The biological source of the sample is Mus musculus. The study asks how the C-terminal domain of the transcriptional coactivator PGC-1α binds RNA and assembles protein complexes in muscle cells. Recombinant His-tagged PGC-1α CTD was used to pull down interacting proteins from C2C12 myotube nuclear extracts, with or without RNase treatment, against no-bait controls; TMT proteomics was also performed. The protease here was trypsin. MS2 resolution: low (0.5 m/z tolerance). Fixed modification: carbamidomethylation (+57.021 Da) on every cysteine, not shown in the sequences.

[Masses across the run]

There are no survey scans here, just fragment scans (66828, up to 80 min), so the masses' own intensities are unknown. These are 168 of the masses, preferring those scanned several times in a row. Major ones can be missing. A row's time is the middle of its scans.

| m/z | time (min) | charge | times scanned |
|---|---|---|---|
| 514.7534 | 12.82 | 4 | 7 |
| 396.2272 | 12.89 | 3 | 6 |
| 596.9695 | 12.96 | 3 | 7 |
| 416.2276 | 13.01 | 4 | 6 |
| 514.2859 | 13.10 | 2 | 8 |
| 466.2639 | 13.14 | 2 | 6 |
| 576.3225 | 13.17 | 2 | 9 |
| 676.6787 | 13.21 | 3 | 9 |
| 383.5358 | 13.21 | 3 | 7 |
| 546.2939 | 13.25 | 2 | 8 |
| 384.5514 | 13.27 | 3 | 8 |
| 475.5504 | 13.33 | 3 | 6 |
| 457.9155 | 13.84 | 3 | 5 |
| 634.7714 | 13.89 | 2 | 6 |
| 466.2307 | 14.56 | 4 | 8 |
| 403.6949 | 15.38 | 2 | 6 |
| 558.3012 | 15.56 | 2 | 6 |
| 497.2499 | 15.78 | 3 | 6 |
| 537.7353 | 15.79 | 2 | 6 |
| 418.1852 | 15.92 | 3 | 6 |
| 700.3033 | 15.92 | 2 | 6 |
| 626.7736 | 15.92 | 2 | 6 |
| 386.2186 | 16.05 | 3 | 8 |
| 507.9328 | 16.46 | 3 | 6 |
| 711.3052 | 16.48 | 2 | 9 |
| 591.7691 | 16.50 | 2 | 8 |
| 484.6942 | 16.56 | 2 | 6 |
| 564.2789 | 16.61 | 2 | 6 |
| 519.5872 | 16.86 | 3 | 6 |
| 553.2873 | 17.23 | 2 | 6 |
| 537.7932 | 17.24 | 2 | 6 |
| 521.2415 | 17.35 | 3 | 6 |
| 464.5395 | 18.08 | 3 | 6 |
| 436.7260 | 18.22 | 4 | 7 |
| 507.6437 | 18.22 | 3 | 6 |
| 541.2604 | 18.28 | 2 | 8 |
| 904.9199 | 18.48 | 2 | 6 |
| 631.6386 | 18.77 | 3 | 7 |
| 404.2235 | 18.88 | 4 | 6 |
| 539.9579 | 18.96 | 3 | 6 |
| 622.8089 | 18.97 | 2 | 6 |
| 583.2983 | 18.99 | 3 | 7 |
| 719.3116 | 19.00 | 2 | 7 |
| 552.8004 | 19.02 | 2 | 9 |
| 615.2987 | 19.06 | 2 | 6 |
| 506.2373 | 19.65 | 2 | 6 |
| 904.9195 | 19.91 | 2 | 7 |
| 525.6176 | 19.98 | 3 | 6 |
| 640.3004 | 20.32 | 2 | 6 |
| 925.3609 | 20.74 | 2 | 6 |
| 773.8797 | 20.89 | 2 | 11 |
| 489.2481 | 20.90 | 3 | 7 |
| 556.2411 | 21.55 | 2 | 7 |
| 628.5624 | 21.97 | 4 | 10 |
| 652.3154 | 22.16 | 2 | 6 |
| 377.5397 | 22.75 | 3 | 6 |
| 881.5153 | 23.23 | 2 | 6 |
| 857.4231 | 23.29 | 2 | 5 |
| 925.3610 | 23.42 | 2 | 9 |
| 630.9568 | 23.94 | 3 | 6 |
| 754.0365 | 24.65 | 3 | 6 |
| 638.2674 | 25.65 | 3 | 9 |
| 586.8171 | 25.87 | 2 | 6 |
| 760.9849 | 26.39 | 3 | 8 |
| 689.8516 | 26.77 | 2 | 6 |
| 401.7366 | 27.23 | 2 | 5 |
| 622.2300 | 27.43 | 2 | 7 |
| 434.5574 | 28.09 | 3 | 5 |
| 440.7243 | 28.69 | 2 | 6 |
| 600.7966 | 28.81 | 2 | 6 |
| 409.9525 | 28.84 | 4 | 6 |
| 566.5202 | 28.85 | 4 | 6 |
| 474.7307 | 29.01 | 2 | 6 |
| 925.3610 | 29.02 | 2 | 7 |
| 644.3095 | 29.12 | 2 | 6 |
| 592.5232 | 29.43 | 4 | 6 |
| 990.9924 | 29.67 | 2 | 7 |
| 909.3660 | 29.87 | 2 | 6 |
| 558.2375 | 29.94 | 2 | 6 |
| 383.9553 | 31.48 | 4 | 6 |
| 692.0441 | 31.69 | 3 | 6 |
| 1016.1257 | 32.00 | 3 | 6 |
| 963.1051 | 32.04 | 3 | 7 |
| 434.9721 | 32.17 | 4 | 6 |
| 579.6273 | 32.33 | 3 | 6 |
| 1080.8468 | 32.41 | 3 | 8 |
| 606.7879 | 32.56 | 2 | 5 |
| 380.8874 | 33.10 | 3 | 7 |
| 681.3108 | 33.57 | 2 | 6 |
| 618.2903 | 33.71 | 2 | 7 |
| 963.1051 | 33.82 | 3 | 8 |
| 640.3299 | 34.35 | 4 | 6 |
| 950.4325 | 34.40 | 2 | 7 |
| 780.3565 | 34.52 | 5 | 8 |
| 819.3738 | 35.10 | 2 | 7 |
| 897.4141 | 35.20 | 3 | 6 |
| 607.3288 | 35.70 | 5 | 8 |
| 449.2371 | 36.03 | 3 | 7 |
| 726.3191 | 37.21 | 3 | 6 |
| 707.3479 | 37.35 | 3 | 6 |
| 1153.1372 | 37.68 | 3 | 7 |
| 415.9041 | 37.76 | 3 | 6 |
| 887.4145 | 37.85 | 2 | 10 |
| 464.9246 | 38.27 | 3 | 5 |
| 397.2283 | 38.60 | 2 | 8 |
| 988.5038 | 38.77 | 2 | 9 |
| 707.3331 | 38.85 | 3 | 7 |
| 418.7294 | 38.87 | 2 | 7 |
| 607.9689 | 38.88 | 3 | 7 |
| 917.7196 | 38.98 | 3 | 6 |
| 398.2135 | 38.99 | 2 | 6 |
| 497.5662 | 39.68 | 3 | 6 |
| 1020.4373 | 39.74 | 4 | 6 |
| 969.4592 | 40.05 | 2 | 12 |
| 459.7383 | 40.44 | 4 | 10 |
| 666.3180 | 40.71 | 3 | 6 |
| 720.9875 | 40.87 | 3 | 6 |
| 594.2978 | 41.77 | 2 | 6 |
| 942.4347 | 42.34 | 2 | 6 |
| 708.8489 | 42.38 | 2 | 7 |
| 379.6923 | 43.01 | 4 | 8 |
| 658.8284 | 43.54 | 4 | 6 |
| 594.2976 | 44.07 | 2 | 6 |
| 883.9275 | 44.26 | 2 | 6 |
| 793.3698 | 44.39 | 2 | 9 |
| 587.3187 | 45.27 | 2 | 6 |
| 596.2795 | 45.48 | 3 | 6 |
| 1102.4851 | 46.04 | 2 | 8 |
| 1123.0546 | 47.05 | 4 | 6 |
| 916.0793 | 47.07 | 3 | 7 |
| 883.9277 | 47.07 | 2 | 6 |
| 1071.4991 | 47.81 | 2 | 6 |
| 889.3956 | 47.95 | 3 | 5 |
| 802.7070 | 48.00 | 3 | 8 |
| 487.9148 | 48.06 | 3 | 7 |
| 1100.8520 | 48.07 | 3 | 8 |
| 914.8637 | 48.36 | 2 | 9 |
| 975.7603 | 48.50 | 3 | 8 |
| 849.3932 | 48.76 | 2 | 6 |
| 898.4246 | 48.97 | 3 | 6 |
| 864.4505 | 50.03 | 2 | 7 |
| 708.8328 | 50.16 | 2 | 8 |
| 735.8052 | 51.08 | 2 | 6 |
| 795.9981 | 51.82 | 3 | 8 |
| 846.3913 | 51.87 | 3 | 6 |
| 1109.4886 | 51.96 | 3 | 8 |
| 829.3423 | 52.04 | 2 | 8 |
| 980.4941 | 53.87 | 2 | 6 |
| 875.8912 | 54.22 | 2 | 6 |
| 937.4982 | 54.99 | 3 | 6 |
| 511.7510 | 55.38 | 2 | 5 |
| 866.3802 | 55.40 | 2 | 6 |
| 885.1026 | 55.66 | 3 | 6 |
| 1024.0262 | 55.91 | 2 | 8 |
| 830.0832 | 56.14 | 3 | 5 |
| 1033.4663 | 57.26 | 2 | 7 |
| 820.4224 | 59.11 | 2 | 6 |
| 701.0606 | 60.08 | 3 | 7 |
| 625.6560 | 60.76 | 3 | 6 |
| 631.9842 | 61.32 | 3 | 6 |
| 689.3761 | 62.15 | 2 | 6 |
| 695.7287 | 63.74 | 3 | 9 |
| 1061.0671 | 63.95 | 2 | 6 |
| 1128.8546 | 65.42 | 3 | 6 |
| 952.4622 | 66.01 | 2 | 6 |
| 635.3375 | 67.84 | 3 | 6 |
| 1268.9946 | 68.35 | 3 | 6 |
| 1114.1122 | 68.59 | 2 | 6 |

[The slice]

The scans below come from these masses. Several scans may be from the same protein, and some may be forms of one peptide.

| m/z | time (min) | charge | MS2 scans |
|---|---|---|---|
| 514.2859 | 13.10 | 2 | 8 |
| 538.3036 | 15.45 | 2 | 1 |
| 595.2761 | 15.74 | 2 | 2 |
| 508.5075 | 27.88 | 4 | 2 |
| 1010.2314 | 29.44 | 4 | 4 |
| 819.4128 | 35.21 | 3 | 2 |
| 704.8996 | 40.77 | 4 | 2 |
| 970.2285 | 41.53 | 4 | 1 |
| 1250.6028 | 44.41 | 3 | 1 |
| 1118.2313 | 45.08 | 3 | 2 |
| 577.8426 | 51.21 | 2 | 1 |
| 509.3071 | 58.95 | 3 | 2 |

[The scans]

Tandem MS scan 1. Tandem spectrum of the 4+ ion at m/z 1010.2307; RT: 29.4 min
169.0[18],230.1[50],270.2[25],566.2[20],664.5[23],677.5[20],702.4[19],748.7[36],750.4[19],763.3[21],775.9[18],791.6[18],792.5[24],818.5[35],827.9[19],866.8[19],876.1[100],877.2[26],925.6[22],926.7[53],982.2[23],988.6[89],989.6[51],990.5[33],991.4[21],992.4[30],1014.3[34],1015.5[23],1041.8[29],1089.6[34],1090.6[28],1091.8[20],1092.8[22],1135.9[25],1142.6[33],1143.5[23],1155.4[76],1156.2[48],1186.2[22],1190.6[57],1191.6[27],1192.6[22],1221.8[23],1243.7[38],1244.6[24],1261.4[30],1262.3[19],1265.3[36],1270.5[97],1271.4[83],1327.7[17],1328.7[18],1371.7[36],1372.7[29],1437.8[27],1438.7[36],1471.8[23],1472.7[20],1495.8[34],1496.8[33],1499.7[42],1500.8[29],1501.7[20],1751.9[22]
Ion assignments: 230.1 [b2] | 664.5 [y12++] | 748.7 [y14++] | 750.4 [b13++] | 763.3 [y7] | 818.5 [b7] | 876.1 [y17++] | 982.2 [y19-H2O++] | 988.6 [y9] | 989.6 [y9 isotope] | 1041.8 [y20++] | 1089.6 [y10] | 1090.6 [y10 isotope] | 1092.8 [b31+++] | 1135.9 [y22++ or b21-H2O++] | 1155.4 [y33+++] | 1186.2 [y23++] | 1190.6 [y11] | 1191.6 [y11 isotope] | 1221.8 [y24++] | 1243.7 [b11] | 1244.6 [b11 isotope] | 1270.5 [y25++ or y36+++] | 1327.7 [y12] | 1371.7 [b12] | 1372.7 [b12 isotope] | 1471.8 [a13] | 1495.8 [y14] | 1496.8 [y14 isotope] | 1499.7 [b13] | 1500.8 [b13 isotope] | 1751.9 [b16-NH3]
Best hit: TQSEESRPQSLQQPATSTTETPASPAHTTPQTQNTSGR
Match probability: 99%

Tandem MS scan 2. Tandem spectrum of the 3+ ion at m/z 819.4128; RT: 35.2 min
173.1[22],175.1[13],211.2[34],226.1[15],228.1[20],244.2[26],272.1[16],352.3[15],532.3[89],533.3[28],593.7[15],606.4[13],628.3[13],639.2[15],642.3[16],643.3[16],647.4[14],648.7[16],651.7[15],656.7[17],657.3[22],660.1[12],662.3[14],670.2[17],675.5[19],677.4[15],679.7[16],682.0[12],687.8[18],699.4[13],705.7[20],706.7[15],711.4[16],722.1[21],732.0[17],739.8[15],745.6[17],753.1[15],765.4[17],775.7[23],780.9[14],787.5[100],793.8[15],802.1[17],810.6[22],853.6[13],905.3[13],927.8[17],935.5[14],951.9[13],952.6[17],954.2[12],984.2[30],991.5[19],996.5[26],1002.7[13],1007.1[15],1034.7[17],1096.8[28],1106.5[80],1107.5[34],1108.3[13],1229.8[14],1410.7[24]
Ion assignments: 173.1 [a2] | 226.1 [y2-H2O] | 244.2 [y2] | 643.3 [y7-H2O] | 679.7 [y13++] | 853.6 [y16++] | 905.3 [y9] | 984.2 [y18++] | 1034.7 [y19++] | 1106.5 [b21++] | 1229.8 [y12]
Best hit: VTSTTNM[Oxidation]AYNKAPRPFGSVSSPK
Match probability: 90%

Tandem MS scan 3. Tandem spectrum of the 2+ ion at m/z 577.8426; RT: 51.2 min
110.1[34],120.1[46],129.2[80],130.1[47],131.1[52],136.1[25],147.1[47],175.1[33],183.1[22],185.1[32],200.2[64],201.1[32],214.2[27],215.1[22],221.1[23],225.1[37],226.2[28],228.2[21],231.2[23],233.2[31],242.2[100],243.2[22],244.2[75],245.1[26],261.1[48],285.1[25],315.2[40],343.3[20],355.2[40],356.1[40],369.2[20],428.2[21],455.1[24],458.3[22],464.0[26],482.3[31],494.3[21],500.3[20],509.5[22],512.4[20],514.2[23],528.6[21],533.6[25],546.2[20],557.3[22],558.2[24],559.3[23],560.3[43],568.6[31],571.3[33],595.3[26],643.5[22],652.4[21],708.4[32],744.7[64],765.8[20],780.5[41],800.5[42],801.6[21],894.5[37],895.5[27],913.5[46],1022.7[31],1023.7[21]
Ion assignments: 129.2 [y1-H2O] | 147.1 [y1] | 214.2 [a2] | 225.1 [b2-NH3] | 242.2 [b2] | 244.2 [y2] | 343.3 [y3] | 355.2 [b3] | 558.2 [y6] | 568.6 [prec-H2O++] | 800.5 [y8] | 801.6 [y8 isotope] | 913.5 [y9]
Best hit: LQLLESGAVPK
Match probability: 99%

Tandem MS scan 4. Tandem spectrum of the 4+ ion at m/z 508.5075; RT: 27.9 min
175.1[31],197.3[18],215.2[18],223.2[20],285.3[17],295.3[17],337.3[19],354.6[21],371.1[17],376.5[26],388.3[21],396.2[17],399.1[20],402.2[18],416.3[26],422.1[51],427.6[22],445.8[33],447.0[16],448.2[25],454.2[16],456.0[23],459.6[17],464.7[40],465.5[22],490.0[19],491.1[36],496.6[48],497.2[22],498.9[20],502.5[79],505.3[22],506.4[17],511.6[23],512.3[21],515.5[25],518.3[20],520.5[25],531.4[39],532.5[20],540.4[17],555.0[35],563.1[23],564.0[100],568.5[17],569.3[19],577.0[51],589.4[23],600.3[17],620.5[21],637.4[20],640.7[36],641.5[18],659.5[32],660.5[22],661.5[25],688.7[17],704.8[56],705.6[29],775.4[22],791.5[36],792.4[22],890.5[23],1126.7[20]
Ion assignments: 175.1 [y1] | 285.3 [y2-H2O] | 295.3 [y5++] | 376.5 [y10+++] | 464.7 [y8++] | 515.5 [y9++] | 518.3 [y4] | 564.0 [y10++] | 577.0 [b15+++] | 589.4 [y5] | 620.5 [y11++] | 775.4 [b6-NH3] | 791.5 [y7] | 1126.7 [y10]
Best hit: NTEFYHIPTHSDASKKR
Match probability: 99%

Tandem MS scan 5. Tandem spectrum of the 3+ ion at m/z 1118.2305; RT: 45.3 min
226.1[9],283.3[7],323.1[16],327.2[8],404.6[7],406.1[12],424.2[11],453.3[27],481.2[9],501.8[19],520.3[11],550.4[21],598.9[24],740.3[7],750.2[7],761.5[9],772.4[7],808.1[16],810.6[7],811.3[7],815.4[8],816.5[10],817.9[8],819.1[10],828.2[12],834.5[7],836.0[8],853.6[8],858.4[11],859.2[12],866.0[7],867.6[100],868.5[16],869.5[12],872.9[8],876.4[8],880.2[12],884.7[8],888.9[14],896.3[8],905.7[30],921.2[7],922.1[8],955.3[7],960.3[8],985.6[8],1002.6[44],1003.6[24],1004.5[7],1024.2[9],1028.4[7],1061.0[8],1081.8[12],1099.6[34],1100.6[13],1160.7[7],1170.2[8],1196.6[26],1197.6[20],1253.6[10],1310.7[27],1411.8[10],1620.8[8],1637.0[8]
Ion assignments: nothing assigned
Best hit: not identified

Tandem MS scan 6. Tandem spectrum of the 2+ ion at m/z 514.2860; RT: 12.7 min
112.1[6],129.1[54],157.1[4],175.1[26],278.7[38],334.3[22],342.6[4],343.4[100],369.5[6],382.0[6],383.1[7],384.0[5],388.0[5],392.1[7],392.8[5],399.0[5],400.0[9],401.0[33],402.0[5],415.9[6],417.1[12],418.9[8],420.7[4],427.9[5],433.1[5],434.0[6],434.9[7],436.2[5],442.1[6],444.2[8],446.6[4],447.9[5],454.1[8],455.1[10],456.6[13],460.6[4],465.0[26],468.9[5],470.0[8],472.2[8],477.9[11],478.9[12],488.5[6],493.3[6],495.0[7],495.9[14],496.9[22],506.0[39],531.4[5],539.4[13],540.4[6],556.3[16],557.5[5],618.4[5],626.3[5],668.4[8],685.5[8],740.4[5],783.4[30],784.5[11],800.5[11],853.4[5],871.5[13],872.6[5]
Ion assignments: 157.1 [y1-H2O] | 175.1 [y1] | 278.7 [y5++] | 334.3 [y6-H2O++] | 343.4 [y6++] | 444.2 [a5] | 472.2 [b5] | 478.9 [y9++] | 556.3 [y5] | 668.4 [y6-NH3] | 685.5 [y6] | 853.4 [b9]
Best hit: AAISERPGAR
Match probability: 70%

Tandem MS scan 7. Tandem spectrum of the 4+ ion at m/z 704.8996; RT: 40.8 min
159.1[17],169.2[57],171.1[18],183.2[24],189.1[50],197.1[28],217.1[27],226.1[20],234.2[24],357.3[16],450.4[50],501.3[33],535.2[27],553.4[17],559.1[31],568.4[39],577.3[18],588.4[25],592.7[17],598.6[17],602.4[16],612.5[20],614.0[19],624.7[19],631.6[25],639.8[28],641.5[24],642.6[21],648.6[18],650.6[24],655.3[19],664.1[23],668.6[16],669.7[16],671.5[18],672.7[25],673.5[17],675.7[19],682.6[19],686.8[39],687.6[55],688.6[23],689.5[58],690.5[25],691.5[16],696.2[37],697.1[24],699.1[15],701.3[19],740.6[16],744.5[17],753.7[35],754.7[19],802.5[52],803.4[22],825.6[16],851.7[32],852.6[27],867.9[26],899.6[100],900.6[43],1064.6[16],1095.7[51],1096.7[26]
Ion assignments: 189.1 [a2] | 217.1 [b2] | 234.2 [y2] | 450.4 [y9++] | 501.3 [y5] | 588.4 [y6] | 612.5 [y12++] | 672.7 [b19+++] | 689.5 [y7] | 690.5 [y7 isotope] | 802.5 [y8] | 803.4 [y8 isotope] | 899.6 [y9] | 900.6 [y9 isotope] | 1064.6 [b20++] | 1095.7 [y11] | 1096.7 [y11 isotope]
Best hit: SEPVSVQKGEPKEVVKPVPITSPAVSK
Match probability: 90%

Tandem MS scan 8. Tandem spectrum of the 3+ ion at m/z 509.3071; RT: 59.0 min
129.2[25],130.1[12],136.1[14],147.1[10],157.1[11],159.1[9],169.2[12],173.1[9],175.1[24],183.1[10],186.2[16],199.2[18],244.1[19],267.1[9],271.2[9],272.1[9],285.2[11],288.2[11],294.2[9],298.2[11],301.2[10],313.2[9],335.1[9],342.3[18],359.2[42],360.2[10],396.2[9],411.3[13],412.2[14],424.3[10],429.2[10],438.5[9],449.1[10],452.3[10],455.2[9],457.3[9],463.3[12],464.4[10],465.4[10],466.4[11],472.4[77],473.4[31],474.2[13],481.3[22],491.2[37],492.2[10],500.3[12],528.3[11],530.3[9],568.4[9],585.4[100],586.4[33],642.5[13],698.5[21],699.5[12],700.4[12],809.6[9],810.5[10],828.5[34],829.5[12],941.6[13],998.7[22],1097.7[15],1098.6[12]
Ion assignments: 157.1 [y1-H2O] | 175.1 [y1] | 244.1 [b3] | 271.2 [y2-NH3] | 288.2 [y2] | 301.2 [b4] | 359.2 [y3] | 360.2 [y3 isotope] | 411.3 [b5-H2O] | 412.2 [b5-NH3] | 472.4 [y4] | 473.4 [y4 isotope] | 528.3 [b6 or b11++] | 568.4 [y5-NH3 or b7-NH3] | 585.4 [y5] | 586.4 [y5 isotope] | 698.5 [y6] | 699.5 [y6 isotope] | 700.4 [b8] | 828.5 [b9] | 829.5 [b9 isotope] | 941.6 [y8 or b10] | 998.7 [y9] | 1097.7 [y10] | 1098.6 [y10 isotope]
Best hit: SGVGKVGDQILLAIR
Match probability: 99%

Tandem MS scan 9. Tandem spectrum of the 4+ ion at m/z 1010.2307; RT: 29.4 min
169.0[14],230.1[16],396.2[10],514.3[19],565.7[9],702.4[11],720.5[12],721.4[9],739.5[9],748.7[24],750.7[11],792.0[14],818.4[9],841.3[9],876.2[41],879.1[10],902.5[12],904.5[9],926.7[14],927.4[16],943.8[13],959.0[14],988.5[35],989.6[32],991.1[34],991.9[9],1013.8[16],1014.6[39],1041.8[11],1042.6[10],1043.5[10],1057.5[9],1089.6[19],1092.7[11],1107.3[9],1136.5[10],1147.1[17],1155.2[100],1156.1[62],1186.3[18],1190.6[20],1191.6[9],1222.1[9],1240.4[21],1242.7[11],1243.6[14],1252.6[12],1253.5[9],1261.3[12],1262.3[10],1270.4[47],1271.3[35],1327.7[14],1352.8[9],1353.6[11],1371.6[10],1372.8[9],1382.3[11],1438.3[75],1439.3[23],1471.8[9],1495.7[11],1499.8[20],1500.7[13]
Same precursor as scan 1 and at about the same time. The peaks in common include that scan's y11, y12, y14, y14++, y17++, y20++, y23++ and y33+++.
Ion assignments: 230.1 [b2] | 748.7 [y14++] | 750.7 [b13++] | 792.0 [y15++] | 818.4 [b7] | 876.2 [y17++] | 926.7 [y18++ or y27-H2O+++] | 988.5 [y9] | 991.1 [y19++] | 1041.8 [y20++] | 1043.5 [b9] | 1089.6 [y10] | 1155.2 [y33+++] | 1186.3 [y23++] | 1190.6 [y11] | 1191.6 [y11 isotope] | 1243.6 [b11] | 1261.3 [y25-H2O++] | 1270.4 [y25++ or y36+++] | 1327.7 [y12] | 1371.6 [b12] | 1372.8 [b12 isotope] | 1495.7 [y14] | 1499.8 [b13] | 1500.7 [b13 isotope]
Best hit: TQSEESRPQSLQQPATSTTETPASPAHTTPQTQNTSGR
Match probability: 99%

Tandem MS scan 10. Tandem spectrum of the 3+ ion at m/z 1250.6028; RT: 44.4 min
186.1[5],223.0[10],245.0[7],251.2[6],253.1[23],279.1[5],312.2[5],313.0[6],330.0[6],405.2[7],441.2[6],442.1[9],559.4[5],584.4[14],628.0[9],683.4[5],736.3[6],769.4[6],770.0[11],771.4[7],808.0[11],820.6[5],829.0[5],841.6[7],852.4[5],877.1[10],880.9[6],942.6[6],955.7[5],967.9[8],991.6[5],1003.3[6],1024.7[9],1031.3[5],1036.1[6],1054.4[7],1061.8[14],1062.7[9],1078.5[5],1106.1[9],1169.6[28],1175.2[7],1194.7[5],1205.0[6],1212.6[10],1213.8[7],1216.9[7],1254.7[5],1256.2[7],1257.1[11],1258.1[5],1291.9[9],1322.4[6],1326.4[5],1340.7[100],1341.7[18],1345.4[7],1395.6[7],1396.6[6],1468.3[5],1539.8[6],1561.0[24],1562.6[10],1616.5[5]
Ion assignments: 186.1 [b2] | 245.0 [a3] | 584.4 [y12++] | 628.0 [y13++] | 683.4 [y7] | 769.4 [y16++] | 1054.4 [b10-NH3] | 1061.8 [y22++] | 1175.2 [b25-H2O++] | 1212.6 [y26++] | 1254.7 [y13] | 1256.2 [y27++] | 1291.9 [y28++ or b27++] | 1468.3 [y31++]
Best hit: ANSTQEPSQQPASSGASPLSASEGPESPGSSRPAVAGLR
Match probability: 90%

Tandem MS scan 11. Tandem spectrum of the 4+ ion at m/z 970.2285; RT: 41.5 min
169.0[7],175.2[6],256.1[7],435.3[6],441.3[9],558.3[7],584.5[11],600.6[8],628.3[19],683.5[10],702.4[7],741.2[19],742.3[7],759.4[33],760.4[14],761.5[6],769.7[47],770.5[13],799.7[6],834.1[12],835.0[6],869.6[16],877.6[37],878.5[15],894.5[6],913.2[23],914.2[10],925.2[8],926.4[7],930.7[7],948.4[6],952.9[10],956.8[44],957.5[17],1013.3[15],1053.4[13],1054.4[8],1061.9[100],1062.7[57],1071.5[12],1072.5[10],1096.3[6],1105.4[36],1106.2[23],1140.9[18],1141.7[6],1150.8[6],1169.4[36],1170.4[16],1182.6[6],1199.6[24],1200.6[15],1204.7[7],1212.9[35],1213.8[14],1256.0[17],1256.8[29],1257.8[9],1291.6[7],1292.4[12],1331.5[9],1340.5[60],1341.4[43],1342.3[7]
Compared with scan 10, this peptide measures about 128.10 Da heavier. Recurring here: scan 10's y7, y12++, y16++, y22++, y26++ and y27++.
Ion assignments: 175.2 [y1] | 584.5 [y12++] | 600.6 [b11++] | 683.5 [y7] | 741.2 [y15++ or b7-H2O] | 759.4 [b7] | 760.4 [b7 isotope] | 769.7 [y16++] | 834.1 [y17++] | 877.6 [y18++] | 913.2 [y19++] | 956.8 [y20++] | 1013.3 [y21++] | 1061.9 [y22++] | 1071.5 [b10] | 1096.3 [y23-H2O++] | 1105.4 [y23++] | 1140.9 [y24++] | 1150.8 [y12-NH3] | 1169.4 [y25++] | 1182.6 [b11-NH3] | 1199.6 [b11 or b25++] | 1212.9 [y26++] | 1256.0 [y27++] | 1291.6 [y28++] | 1340.5 [y29++]
Best hit: KANSTQEPSQQPASSGASPLSASEGPESPGSSRPAVAGLR
Match probability: 99%

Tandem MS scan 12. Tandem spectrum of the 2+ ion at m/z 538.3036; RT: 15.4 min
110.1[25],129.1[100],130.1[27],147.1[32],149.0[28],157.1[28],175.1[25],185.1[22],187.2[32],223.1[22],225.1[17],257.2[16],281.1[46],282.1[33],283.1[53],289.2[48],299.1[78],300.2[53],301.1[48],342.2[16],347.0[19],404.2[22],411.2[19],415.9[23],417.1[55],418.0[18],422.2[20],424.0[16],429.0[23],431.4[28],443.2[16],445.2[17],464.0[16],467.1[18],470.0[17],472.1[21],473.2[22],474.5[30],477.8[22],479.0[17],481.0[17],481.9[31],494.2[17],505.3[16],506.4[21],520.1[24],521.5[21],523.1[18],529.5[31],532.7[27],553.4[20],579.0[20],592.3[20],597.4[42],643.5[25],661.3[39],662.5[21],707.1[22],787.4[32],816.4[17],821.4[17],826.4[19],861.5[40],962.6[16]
Ion assignments: nothing assigned
Best hit: none found

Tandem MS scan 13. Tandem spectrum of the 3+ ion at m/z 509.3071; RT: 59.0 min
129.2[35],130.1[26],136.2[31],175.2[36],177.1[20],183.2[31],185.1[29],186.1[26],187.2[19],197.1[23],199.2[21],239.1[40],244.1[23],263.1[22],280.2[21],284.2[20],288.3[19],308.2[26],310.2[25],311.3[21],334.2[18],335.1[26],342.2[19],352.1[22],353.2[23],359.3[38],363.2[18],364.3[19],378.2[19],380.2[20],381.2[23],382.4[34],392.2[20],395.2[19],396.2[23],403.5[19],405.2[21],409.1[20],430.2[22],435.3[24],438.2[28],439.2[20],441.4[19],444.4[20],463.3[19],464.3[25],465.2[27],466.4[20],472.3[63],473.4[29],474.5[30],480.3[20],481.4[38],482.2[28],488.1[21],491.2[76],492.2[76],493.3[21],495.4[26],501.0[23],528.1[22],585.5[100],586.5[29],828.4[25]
Same precursor as scan 8 and at about the same time. Recurring here: that scan's b3, b9, y1, y2, y3, y4 and y5.
Ion assignments: 175.2 [y1] | 244.1 [b3] | 288.3 [y2] | 359.3 [y3] | 472.3 [y4] | 585.5 [y5] | 586.5 [y5 isotope] | 828.4 [b9]
Best hit: SGVGKVGDQILLAIR
Match probability: 99%

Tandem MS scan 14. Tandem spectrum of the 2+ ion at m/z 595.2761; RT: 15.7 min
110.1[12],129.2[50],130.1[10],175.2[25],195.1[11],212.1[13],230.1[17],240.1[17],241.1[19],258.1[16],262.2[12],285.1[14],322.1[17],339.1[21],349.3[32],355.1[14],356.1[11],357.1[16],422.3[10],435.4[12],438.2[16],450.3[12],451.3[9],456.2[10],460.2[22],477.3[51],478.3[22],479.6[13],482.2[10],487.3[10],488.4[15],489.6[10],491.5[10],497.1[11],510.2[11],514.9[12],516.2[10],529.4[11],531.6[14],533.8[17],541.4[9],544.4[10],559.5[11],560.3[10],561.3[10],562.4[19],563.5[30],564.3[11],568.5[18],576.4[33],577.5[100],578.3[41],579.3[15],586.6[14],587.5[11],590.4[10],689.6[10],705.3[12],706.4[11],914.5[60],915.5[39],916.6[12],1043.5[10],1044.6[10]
Ion assignments: nothing assigned
Best hit: no confident match

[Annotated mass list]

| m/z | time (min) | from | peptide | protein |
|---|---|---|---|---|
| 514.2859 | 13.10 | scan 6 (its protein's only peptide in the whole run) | AAISERPGAR (uncertain) | Ttll10, if the peptide is right (rests on one peptide) |
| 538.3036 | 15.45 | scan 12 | unknown | - |
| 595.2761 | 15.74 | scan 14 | unknown | - |
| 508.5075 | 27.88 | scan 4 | NTEFYHIPTHSDASKKR | Pdlim5 |
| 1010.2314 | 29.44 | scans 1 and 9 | TQSEESRPQSLQQPATSTTETPASPAHTTPQTQNTSGR | Atf2 |
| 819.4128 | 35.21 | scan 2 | VTSTTNM[Oxidation]AYNKAPRPFGSVSSPK | Pdlim5 |
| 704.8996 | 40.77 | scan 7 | SEPVSVQKGEPKEVVKPVPITSPAVSK | Pdlim5 |
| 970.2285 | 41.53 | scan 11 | KANSTQEPSQQPASSGASPLSASEGPESPGSSRPAVAGLR | a variant or close relative of Pdlim5 |
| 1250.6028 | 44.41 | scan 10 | ANSTQEPSQQPASSGASPLSASEGPESPGSSRPAVAGLR | a variant or close relative of Pdlim5 |
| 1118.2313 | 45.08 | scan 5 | unknown | - |
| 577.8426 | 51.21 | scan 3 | LQLLESGAVPK | a variant or close relative of Spast |
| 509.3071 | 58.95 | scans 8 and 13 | SGVGKVGDQILLAIR | Mrpl14 |

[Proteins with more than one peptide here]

- Scans 2, 4, 7, 10 and 11: 5 peptides of PDZ and LIM domain protein 5 (Pdlim5, Q8CI51) or of its close relatives.